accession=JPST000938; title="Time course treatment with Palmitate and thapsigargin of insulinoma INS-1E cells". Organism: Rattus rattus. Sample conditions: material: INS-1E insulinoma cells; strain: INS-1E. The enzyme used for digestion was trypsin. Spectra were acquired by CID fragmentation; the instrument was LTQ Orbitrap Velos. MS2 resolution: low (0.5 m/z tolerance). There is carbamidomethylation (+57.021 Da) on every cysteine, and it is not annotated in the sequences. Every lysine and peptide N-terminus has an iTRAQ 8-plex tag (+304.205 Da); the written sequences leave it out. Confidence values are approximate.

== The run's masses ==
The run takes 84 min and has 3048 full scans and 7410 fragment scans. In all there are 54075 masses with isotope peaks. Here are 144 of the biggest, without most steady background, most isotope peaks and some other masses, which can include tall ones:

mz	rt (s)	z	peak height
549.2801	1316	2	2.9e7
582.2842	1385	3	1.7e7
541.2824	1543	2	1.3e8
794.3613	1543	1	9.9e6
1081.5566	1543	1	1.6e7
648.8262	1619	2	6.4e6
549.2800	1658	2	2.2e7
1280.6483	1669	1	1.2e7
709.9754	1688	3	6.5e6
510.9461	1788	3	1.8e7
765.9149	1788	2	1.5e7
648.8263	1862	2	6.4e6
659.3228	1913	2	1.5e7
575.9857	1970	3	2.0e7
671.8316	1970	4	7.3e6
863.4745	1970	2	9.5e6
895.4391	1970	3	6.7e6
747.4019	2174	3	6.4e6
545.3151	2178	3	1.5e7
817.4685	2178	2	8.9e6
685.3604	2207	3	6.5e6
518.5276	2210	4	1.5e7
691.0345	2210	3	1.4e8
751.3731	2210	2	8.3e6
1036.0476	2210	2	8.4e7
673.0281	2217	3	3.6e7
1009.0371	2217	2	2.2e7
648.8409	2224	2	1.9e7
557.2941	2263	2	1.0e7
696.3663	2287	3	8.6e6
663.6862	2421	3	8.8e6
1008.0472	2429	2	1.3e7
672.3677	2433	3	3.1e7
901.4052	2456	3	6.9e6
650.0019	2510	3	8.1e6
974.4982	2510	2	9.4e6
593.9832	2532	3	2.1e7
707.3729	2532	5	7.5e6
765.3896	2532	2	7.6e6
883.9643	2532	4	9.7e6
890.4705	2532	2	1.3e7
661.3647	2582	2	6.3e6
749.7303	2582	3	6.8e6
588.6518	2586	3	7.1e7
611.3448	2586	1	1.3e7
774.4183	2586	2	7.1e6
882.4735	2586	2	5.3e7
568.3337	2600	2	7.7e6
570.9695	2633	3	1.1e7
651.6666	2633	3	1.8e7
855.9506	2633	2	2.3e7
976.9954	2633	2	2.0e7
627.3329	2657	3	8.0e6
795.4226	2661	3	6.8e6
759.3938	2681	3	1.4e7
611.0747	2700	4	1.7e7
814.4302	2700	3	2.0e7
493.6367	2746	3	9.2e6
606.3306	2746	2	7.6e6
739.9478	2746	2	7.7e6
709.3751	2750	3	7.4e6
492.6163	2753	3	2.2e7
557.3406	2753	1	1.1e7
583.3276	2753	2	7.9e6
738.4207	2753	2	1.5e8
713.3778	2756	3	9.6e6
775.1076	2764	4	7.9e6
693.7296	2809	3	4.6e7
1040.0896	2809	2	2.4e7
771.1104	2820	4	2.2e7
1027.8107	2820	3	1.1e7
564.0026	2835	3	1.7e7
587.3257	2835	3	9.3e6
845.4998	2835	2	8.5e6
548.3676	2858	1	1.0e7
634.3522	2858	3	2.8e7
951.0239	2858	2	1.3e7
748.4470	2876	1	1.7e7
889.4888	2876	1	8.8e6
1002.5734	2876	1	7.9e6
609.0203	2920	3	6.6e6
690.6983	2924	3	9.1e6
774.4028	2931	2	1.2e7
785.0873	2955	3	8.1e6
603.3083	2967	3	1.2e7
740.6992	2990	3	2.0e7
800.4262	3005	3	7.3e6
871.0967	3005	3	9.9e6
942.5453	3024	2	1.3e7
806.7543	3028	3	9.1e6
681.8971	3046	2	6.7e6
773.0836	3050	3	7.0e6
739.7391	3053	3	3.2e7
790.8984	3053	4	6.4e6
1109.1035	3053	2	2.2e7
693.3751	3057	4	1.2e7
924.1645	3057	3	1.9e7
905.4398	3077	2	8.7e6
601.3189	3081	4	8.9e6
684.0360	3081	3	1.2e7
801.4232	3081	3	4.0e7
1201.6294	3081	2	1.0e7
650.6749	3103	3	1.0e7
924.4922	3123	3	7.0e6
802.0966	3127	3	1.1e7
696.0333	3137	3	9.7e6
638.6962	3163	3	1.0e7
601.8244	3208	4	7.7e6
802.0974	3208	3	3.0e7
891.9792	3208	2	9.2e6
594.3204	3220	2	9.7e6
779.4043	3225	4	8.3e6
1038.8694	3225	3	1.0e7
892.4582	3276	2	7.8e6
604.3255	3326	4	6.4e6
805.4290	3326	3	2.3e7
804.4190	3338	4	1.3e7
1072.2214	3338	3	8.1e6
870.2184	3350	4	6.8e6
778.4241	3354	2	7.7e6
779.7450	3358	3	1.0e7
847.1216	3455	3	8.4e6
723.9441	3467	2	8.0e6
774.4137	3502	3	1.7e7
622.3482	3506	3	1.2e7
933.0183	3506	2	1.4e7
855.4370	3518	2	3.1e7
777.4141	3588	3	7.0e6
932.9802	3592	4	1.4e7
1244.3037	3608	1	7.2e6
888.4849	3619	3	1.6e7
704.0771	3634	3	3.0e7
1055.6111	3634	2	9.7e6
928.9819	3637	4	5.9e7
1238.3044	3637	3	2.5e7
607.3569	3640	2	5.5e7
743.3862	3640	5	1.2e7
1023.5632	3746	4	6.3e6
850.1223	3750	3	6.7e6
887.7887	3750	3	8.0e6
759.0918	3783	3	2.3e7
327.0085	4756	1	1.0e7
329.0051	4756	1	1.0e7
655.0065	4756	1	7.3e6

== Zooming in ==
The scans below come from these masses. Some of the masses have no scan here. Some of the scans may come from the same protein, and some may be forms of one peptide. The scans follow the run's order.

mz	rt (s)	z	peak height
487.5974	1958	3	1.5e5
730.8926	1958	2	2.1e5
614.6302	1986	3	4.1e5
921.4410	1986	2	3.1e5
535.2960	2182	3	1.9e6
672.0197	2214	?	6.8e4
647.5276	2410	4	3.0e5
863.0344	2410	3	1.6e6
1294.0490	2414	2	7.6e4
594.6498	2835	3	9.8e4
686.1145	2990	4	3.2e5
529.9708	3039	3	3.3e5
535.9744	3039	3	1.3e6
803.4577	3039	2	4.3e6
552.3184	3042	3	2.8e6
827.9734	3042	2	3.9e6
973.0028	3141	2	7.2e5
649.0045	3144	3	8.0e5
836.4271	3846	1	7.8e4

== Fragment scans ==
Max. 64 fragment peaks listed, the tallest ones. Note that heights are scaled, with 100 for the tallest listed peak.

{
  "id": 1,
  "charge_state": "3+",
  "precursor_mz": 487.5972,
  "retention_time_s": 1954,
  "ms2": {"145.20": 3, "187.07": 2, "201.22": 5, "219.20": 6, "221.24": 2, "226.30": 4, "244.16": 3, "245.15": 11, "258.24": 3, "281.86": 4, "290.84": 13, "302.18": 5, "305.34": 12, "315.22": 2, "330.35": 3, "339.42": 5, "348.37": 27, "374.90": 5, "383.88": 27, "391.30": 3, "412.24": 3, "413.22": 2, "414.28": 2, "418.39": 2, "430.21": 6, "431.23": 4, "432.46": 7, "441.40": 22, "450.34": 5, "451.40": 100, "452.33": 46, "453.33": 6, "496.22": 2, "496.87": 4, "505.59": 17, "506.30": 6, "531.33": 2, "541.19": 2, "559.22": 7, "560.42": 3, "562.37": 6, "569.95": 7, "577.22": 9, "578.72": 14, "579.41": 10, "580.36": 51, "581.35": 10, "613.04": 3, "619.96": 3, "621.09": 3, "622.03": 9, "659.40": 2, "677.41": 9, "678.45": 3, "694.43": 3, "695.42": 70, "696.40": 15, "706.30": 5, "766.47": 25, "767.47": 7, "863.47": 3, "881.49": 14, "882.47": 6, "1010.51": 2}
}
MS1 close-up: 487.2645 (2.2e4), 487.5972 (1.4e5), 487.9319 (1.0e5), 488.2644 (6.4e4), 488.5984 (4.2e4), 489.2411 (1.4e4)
Fragment assignments: 290.84 (y2^2+ or b2^2+), 348.37 (y3^2+ or b3^2+), 383.88 (y4^2+ or b4^2+), 441.40 (y5^2+ or b5^2+), 451.40 (y1), 505.59 (y6^2+ or b6^2+), 580.36 (y2 or b2), 677.41 (b3-H2O or y3-H2O), 695.42 (y3 or b3), 766.47 (y4 or b4), 881.49 (y5 or b5), 1010.51 (b6)
Putative IDs:
1. FQDADEK | 99%
Source protein: Endothelin-converting enzyme 1 (Ece1, P42893, Rattus norvegicus)

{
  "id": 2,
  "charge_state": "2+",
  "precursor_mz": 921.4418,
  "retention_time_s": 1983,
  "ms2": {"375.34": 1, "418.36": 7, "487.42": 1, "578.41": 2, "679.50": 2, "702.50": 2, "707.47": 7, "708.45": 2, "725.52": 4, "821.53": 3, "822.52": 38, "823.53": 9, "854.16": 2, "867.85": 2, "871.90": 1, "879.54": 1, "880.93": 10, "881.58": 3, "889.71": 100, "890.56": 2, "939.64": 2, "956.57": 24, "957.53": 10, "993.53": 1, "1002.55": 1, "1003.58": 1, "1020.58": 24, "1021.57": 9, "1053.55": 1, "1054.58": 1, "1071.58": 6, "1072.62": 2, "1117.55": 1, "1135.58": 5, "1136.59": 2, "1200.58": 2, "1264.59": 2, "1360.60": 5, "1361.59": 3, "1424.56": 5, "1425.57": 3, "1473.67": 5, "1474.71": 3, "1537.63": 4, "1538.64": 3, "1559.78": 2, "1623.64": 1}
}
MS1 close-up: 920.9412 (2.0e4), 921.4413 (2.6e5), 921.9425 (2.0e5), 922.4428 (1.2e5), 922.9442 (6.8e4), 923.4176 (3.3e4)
Fragment assignments: 375.34 (y3), 418.36 (b1), 578.41 (b2), 679.50 (a3), 707.47 (b3), 708.45 (b3 isotope), 822.52 (b4), 823.53 (b4 isotope), 993.53 (b6), 1002.55 (y9-H2O), 1020.58 (y9), 1021.57 (y9 isotope), 1117.55 (y10-H2O), 1135.58 (y10), 1136.59 (y10 isotope), 1424.56 (y12), 1425.57 (y12 isotope)
Putative IDs:
1. LCEN(deam)GNM(ox)NNVVTR | 99%
Source protein: Ubiquitin carboxyl-terminal hydrolase 15 (Usp15, Q9R085, Rattus norvegicus)

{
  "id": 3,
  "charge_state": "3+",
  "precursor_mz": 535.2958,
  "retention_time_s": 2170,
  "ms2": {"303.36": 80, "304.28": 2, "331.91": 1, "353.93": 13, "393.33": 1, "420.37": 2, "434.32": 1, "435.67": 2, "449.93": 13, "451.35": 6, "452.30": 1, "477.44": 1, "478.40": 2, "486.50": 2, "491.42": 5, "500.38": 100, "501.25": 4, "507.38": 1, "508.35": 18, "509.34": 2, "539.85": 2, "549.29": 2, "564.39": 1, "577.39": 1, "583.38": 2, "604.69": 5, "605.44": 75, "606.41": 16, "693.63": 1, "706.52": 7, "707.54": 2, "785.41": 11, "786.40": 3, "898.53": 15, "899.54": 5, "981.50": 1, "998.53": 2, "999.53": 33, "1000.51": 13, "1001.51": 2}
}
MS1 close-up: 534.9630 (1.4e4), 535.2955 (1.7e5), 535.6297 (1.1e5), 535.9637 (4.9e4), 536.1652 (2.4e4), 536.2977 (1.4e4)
Fragment assignments: 303.36 (y3^2+), 353.93 (y4^2+), 420.37 (b1), 449.93 (b5^2+), 451.35 (y1), 452.30 (y1 isotope), 500.38 (b6^2+), 508.35 (y2), 509.34 (y2 isotope), 605.44 (y3), 606.41 (y3 isotope), 706.52 (y4), 707.54 (y4 isotope), 785.41 (b4), 786.40 (b4 isotope), 898.53 (b5), 899.54 (b5 isotope), 999.53 (b6), 1000.51 (b6 isotope)
Putative IDs:
1. DYSDITPGK | 99%
Source protein: Transcription initiation factor IIE subunit beta (Gtf2e2, D3ZCP9, Rattus norvegicus)

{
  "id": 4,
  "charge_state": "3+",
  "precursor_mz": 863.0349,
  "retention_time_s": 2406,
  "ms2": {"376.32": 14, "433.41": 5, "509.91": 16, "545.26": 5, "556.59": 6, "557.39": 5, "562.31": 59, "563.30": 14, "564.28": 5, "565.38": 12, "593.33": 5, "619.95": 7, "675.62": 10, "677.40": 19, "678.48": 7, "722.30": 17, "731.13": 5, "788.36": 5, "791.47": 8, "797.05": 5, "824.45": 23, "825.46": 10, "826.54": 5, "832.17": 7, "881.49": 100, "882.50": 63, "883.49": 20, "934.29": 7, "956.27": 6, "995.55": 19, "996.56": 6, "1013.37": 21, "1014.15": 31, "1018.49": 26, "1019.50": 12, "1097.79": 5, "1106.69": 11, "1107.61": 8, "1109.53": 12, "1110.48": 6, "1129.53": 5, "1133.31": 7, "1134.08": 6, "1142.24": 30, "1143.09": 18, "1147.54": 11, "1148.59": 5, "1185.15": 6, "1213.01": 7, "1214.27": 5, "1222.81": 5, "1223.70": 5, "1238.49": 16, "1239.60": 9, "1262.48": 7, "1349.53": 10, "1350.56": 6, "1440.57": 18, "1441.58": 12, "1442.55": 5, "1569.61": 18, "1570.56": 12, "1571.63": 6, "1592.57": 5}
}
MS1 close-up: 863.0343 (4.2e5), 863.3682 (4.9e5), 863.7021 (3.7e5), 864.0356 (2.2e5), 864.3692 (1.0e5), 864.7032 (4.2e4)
Fragment assignments: 376.32 (b1), 433.41 (b2), 509.91 (y8^2+), 545.26 (y4-NH3), 562.31 (y4), 563.30 (y4 isotope), 565.38 (a3 or y9-H2O^2+), 593.33 (b3), 675.62 (y11^2+), 677.40 (y5), 678.48 (y5 isotope), 722.30 (b4), 797.05 (y13^2+), 824.45 (y6), 825.46 (y6 isotope), 881.49 (y7), 956.27 (b14^2+), 995.55 (b6), 996.56 (b6 isotope), 1013.37 (b15^2+), 1018.49 (y8), 1019.50 (y8 isotope), 1106.69 (y18^2+), 1109.53 (b7), 1110.48 (b7 isotope), 1129.53 (y9-H2O), 1147.54 (y9), 1148.59 (y9 isotope), 1238.49 (b8), 1239.60 (b8 isotope), 1262.48 (y10), 1349.53 (y11), 1350.56 (y11 isotope), 1440.57 (b10), 1441.58 (b10 isotope), 1569.61 (b11), 1570.56 (b11 isotope), 1592.57 (y13)
Putative IDs:
1. AGCECLNESDEHGFDNCLR | 99%
Source protein: Thioredoxin-like protein 1 (Txnl1, Q920J4, Rattus norvegicus)

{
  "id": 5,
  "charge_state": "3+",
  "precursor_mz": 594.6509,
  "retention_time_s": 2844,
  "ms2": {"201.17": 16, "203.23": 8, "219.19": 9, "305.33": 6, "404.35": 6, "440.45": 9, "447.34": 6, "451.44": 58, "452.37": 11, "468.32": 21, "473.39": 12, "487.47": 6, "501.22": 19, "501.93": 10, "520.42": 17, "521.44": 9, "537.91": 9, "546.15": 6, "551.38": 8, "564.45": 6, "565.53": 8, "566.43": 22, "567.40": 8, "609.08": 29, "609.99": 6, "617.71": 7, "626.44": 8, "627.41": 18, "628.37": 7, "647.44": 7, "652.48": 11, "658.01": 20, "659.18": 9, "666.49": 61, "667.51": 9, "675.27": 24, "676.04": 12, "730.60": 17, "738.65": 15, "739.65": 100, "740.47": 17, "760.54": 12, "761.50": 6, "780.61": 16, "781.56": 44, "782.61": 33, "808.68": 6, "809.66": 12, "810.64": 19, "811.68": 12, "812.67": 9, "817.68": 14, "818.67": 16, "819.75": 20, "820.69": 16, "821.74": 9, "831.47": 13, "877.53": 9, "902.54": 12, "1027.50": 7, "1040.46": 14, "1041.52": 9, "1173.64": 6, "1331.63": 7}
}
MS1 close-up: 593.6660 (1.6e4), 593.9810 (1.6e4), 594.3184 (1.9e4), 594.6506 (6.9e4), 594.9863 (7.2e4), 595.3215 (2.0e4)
Fragment assignments: 451.44 (y1), 452.37 (y1 isotope), 468.32 (b1), 501.22 (y7^2+), 564.45 (b2-NH3), 566.43 (y2), 567.40 (y2 isotope), 609.08 (b9^2+), 652.48 (b3), 658.01 (y10^2+), 666.49 (b10^2+), 760.54 (y4), 761.50 (y4 isotope), 781.56 (b4), 831.47 (y5), 902.54 (y6), 1331.63 (b10)
Putative IDs:
1. YLAEVAAGDDK with a sodium ion in place of a proton (+21.982 Da); the site is not settled | 90%
Source protein: 14-3-3 protein zeta/delta (Ywhaz, P63102, Rattus norvegicus)

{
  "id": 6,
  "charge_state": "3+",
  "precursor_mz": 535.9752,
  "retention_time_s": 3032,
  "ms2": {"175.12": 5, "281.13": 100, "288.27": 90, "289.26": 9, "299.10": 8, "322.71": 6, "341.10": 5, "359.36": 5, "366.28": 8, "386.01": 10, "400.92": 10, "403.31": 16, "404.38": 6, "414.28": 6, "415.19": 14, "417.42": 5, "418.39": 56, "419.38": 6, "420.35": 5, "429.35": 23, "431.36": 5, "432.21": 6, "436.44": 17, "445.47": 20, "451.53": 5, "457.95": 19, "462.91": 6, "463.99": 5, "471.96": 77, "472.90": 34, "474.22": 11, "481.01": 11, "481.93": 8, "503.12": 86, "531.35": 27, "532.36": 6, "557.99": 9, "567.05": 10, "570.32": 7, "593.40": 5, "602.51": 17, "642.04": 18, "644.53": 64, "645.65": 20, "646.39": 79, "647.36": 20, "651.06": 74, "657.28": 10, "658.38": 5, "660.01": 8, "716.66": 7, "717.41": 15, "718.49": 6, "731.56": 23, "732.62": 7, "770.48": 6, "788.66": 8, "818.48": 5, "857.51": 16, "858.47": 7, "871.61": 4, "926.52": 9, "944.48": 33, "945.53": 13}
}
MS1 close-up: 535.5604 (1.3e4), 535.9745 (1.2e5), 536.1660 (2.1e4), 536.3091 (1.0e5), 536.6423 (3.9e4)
Fragment assignments: 175.12 (y1), 288.27 (y2), 359.36 (y7^2+), 400.92 (y8-H2O^2+), 403.31 (y3), 418.39 (b1), 419.38 (b1 isotope), 429.35 (y9-H2O^2+), 436.44 (b6-H2O^2+), 445.47 (b6^2+), 471.96 (b7-H2O^2+), 474.22 (y4), 481.01 (b7^2+), 531.35 (y5), 532.36 (y5 isotope), 557.99 (b9-H2O^2+), 567.05 (b9^2+), 593.40 (b10-H2O^2+), 602.51 (b10^2+), 644.53 (b3), 645.65 (b3 isotope), 646.39 (y6), 647.36 (y6 isotope), 651.06 (b11-H2O^2+), 660.01 (b11^2+), 716.66 (b12^2+), 717.41 (y7), 718.49 (y7 isotope), 731.56 (b4), 732.62 (b4 isotope), 770.48 (b5-H2O), 788.66 (b5), 818.48 (y8), 857.51 (y9-H2O), 871.61 (b6-H2O)
Putative IDs:
1. LLLSGTADGADLR | 99%
Source protein: Ankyrin repeat domain-containing protein 17 (Ankrd17, A0A8I6AAR9, Rattus norvegicus)

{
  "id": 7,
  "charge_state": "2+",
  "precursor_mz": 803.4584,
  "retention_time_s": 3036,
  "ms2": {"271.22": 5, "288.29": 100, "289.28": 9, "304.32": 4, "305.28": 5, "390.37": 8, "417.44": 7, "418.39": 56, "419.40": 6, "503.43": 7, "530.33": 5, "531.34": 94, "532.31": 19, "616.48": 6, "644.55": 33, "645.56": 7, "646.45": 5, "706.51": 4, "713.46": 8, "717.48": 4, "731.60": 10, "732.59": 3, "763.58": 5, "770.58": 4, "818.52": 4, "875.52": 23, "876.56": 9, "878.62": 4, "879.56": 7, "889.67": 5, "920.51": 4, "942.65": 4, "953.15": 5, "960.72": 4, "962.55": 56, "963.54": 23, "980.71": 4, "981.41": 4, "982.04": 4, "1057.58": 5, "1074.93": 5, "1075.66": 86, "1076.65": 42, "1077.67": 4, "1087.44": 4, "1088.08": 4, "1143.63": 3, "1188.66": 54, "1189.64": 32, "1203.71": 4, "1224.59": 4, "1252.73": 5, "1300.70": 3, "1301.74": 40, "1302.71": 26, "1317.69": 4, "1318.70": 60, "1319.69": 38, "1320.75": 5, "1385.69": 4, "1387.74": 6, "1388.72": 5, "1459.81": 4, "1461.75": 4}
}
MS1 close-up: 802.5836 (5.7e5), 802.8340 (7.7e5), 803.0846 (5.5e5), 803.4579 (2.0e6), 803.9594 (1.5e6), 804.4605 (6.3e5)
The same neutral mass as scan 6, in a different charge state and at about the same time. Shared peaks include scan 6's b1, b3, b4, y2, y5, y7 and y8.
Fragment assignments: 271.22 (y2-NH3), 288.29 (y2), 390.37 (a1), 418.39 (b1), 419.40 (b1 isotope), 503.43 (a2), 531.34 (y5), 532.31 (y5 isotope), 616.48 (a3), 644.55 (b3), 645.56 (b3 isotope), 713.46 (b4-H2O), 717.48 (y7), 731.60 (b4), 732.59 (b4 isotope), 770.58 (b5-H2O), 818.52 (y8), 875.52 (y9), 876.56 (y9 isotope), 889.67 (b6), 942.65 (b7-H2O), 960.72 (b7), 962.55 (y10), 963.54 (y10 isotope), 1057.58 (y11-H2O), 1075.66 (y11), 1076.65 (y11 isotope), 1188.66 (y12), 1189.64 (y12 isotope), 1203.71 (b10), 1300.70 (b11-H2O), 1318.70 (b11), 1319.69 (b11 isotope)
Putative IDs:
1. LLLSGTADGADLR | 99%
Source protein: Ankyrin repeat domain-containing protein 17 (Ankrd17, A0A8I6AAR9, Rattus norvegicus)

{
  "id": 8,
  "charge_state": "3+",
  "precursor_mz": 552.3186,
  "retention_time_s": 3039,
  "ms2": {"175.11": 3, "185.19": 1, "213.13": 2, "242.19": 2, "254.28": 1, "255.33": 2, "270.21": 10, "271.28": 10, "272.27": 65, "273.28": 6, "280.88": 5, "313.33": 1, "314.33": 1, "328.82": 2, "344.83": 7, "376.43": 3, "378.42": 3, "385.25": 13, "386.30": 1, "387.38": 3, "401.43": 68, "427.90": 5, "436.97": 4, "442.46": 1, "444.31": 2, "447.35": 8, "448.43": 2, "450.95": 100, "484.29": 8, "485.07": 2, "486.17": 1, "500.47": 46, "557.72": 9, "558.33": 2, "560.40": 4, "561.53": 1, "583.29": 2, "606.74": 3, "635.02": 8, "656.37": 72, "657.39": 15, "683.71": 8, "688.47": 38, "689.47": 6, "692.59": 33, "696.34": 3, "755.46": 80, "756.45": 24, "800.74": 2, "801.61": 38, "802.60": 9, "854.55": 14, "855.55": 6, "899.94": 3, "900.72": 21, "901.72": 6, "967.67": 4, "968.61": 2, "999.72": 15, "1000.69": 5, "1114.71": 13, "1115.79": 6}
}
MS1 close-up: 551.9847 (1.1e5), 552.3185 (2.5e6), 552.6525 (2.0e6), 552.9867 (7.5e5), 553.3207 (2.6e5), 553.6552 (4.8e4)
Fragment assignments: 175.11 (y1), 272.27 (y2), 328.82 (y6^2+), 376.43 (b1), 378.42 (y7^2+), 387.38 (y3), 401.43 (b5^2+), 427.90 (y8^2+), 444.31 (y4), 447.35 (b2), 448.43 (b2 isotope), 450.95 (b6^2+), 484.29 (y9^2+), 500.47 (b7^2+), 557.72 (b8^2+), 560.40 (b3), 561.53 (b3 isotope), 635.02 (b10^2+), 656.37 (y6), 657.39 (y6 isotope), 688.47 (b4), 689.47 (b4 isotope), 692.59 (b11^2+), 755.46 (y7), 756.45 (y7 isotope), 801.61 (b5), 802.60 (b5 isotope), 854.55 (y8), 855.55 (y8 isotope), 900.72 (b6), 901.72 (b6 isotope), 967.67 (y9), 968.61 (y9 isotope), 999.72 (b7), 1000.69 (b7 isotope), 1114.71 (b8), 1115.79 (b8 isotope)
Putative IDs:
1. AALQLVVDPGDPR | 99%
Source protein: non-specific serine/threonine protein kinase (Pak4, F7FL63, Rattus norvegicus)

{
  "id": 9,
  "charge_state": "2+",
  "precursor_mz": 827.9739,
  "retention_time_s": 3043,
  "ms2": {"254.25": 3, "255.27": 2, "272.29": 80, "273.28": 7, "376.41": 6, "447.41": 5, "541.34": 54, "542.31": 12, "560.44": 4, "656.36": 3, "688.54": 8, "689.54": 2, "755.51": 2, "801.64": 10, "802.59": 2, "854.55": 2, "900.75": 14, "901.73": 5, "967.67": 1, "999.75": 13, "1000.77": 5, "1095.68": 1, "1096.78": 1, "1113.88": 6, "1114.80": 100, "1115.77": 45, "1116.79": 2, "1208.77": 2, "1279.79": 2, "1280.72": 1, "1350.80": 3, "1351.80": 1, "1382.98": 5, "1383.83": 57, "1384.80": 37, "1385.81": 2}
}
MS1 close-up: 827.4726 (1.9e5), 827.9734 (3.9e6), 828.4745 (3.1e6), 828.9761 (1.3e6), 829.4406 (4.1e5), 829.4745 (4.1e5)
Same neutral mass as scan 8, in a different charge state and at about the same time. Recurring here: scan 8's b5, b6, b7, b8, y2, y6, y7 and y8.
Fragment assignments: 254.25 (y2-H2O), 272.29 (y2), 376.41 (b1), 447.41 (b2), 541.34 (y5), 542.31 (y5 isotope), 560.44 (b3), 656.36 (y6), 688.54 (b4), 689.54 (b4 isotope), 755.51 (y7), 801.64 (b5), 802.59 (b5 isotope), 854.55 (y8), 900.75 (b6), 901.73 (b6 isotope), 999.75 (b7), 1000.77 (b7 isotope), 1095.68 (y10), 1096.78 (b8-H2O), 1114.80 (b8), 1115.77 (b8 isotope), 1208.77 (y11), 1279.79 (y12), 1280.72 (y12 isotope), 1383.83 (b11), 1384.80 (b11 isotope)
Putative IDs:
1. AALQLVVDPGDPR | 99%
Source protein: non-specific serine/threonine protein kinase (Pak4, F7FL63, Rattus norvegicus)

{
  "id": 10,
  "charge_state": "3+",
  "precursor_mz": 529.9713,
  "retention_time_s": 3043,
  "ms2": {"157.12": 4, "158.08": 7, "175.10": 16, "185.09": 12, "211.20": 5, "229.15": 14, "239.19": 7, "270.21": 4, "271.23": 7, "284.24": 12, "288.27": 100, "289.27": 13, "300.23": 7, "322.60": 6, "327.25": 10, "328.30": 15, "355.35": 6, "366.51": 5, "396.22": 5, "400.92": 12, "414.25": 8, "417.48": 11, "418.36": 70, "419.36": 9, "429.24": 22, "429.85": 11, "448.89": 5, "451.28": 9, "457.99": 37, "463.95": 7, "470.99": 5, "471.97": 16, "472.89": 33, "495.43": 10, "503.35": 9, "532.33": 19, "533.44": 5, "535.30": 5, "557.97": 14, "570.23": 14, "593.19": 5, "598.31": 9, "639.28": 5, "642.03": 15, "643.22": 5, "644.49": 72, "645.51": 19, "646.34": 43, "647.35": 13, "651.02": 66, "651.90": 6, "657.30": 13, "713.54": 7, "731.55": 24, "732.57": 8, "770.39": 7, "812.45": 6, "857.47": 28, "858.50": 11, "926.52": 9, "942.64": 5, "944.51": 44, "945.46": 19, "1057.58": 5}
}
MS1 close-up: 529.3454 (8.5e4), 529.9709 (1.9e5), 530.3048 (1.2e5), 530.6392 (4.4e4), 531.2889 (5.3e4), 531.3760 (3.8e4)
Compared with scan 7, this peptide measures about 18.01 Da lighter. Shared peaks include that scan's b1, b3, b4 and y2. Shifted by that mass: that scan's b7 to 942.64, y9 to 857.47, y10 to 944.51.
Fragment assignments: 157.12 (y1-H2O), 158.08 (y1-NH3), 175.10 (y1), 270.21 (y2-H2O), 271.23 (y2-NH3), 288.27 (y2), 400.92 (y8^2+), 418.36 (b1), 419.36 (b1 isotope), 429.24 (y9^2+), 471.97 (b7^2+), 472.89 (y10^2+), 503.35 (a2), 557.97 (b9^2+), 642.03 (b11-H2O^2+), 644.49 (b3), 645.51 (b3 isotope), 646.34 (y6), 647.35 (y6 isotope), 651.02 (b11^2+), 713.54 (b4-H2O), 731.55 (b4), 732.57 (b4 isotope), 857.47 (y9), 858.50 (y9 isotope), 926.52 (y10-H2O), 942.64 (b7), 944.51 (y10), 945.46 (y10 isotope)
Putative IDs:
1. LLLSGT(-h2o)ADGADLR | 85%
2. anything else | 15%
Source protein: Ankyrin repeat domain-containing protein 17 (Ankrd17, A0A8I6AAR9, Rattus norvegicus)

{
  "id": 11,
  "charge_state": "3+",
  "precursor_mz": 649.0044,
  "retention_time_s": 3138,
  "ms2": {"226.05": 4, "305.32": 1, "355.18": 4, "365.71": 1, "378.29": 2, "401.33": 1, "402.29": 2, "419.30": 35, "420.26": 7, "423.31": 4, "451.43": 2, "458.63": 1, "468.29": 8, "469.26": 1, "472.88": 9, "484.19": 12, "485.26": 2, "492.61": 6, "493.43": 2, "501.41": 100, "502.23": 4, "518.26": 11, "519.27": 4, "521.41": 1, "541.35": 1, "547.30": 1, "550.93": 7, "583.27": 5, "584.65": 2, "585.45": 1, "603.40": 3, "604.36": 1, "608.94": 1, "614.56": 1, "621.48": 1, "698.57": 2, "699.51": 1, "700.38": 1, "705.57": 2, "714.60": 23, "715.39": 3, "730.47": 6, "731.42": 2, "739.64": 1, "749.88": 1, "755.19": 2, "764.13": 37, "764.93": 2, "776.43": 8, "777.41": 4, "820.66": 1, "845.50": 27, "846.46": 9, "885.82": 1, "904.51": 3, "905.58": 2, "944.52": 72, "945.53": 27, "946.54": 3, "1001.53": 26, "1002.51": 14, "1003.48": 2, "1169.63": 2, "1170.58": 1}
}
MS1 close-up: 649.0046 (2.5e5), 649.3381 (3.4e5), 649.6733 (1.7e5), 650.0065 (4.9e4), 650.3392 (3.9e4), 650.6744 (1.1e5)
Fragment assignments: 419.30 (y3), 420.26 (y3 isotope), 423.31 (b4^2+), 468.29 (b1), 469.26 (b1 isotope), 472.88 (b5^2+), 501.41 (y8^2+), 518.26 (y4), 519.27 (y4 isotope), 550.93 (y9^2+), 603.40 (a2), 714.60 (b9^2+), 730.47 (b3), 731.42 (b3 isotope), 764.13 (b10^2+), 776.43 (y6), 777.41 (y6 isotope), 845.50 (b4), 846.46 (b4 isotope), 904.51 (y7), 905.58 (y7 isotope), 944.52 (b5), 945.53 (b5 isotope), 1001.53 (y8), 1002.51 (y8 isotope), 1169.63 (b7), 1170.58 (b7 isotope)
Putative IDs:
1. YYVDVPQEEVPFR | 99%
Source protein: Tubulin-specific chaperone cofactor E-like protein (Tbcel, Q5PQJ7, Rattus norvegicus)

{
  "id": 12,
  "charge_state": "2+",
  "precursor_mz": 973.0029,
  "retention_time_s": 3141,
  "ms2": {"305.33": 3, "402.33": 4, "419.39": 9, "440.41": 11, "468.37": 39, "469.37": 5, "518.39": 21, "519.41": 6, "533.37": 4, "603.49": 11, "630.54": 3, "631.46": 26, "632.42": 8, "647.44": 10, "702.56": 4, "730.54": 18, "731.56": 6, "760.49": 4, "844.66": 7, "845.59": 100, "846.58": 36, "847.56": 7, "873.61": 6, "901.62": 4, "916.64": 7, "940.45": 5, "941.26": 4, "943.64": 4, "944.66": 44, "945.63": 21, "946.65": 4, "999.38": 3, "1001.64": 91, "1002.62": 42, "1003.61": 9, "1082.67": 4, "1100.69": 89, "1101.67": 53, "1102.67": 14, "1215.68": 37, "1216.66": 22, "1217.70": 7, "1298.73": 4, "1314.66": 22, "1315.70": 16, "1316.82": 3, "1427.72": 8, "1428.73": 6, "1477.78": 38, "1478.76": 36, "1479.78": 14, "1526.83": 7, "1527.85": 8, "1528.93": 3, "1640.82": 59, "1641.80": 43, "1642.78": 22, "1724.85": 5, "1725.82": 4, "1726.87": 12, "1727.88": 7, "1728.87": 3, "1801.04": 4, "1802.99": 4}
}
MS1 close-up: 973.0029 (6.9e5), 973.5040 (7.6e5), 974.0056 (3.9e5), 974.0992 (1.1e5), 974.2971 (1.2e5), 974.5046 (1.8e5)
Same neutral mass as scan 11, in a different charge state and at about the same time. Recurring here: that scan's b1, b3, b4, b5, y3, y4 and y8.
Fragment assignments: 305.33 (y2-NH3), 402.33 (y3-NH3), 419.39 (y3), 440.41 (a1), 468.37 (b1), 469.37 (b1 isotope), 518.39 (y4), 519.41 (y4 isotope), 603.49 (a2), 630.54 (y5-NH3), 631.46 (b2), 632.42 (b2 isotope), 647.44 (y5), 702.56 (a3), 730.54 (b3), 731.56 (b3 isotope), 845.59 (b4), 846.58 (b4 isotope), 916.64 (a5), 944.66 (b5), 945.63 (b5 isotope), 1001.64 (y8), 1002.62 (y8 isotope), 1082.67 (y9-H2O), 1100.69 (y9), 1101.67 (y9 isotope), 1215.68 (y10), 1216.66 (y10 isotope), 1298.73 (b8), 1314.66 (y11), 1315.70 (y11 isotope), 1427.72 (b9), 1428.73 (b9 isotope), 1477.78 (y12), 1478.76 (y12 isotope), 1526.83 (b10), 1527.85 (b10 isotope)
Putative IDs:
1. YYVDVPQEEVPFR | 99%
Source protein: Tubulin-specific chaperone cofactor E-like protein (Tbcel, Q5PQJ7, Rattus norvegicus)

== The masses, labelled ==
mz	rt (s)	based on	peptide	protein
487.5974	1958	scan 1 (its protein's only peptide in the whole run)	FQDADEK	Ece1 (rests on one peptide)
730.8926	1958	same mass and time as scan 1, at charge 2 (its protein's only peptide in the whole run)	FQDADEK	Ece1 (rests on one peptide)
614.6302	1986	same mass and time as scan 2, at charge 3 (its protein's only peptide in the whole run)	LCEN(deam)GNM(ox)NNVVTR	Usp15 (rests on one peptide)
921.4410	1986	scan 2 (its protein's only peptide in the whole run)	LCEN(deam)GNM(ox)NNVVTR	Usp15 (rests on one peptide)
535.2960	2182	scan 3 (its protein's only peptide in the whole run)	DYSDITPGK	Gtf2e2 (rests on one peptide)
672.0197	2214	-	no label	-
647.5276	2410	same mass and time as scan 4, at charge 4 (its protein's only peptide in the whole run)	AGCECLNESDEHGFDNCLR	Txnl1 (rests on one peptide)
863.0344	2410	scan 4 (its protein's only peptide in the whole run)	AGCECLNESDEHGFDNCLR	Txnl1 (rests on one peptide)
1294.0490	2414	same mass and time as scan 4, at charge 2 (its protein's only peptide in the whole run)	AGCECLNESDEHGFDNCLR	Txnl1 (rests on one peptide)
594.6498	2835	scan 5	YLAEVAAGDDK, carrying a sodium ion in place of a proton (+21.982 Da) at an undetermined site	Ywhaz
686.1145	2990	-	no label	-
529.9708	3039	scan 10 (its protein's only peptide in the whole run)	LLLSGT(-h2o)ADGADLR	Ankrd17 (rests on one peptide)
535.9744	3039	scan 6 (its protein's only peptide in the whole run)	LLLSGTADGADLR	Ankrd17 (rests on one peptide)
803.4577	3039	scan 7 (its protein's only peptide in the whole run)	LLLSGTADGADLR	Ankrd17 (rests on one peptide)
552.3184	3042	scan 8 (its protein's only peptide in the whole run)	AALQLVVDPGDPR	Pak4 (rests on one peptide)
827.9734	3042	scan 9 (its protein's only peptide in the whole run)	AALQLVVDPGDPR	Pak4 (rests on one peptide)
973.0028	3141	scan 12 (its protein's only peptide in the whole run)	YYVDVPQEEVPFR	Tbcel (rests on one peptide)
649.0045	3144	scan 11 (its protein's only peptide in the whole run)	YYVDVPQEEVPFR	Tbcel (rests on one peptide)
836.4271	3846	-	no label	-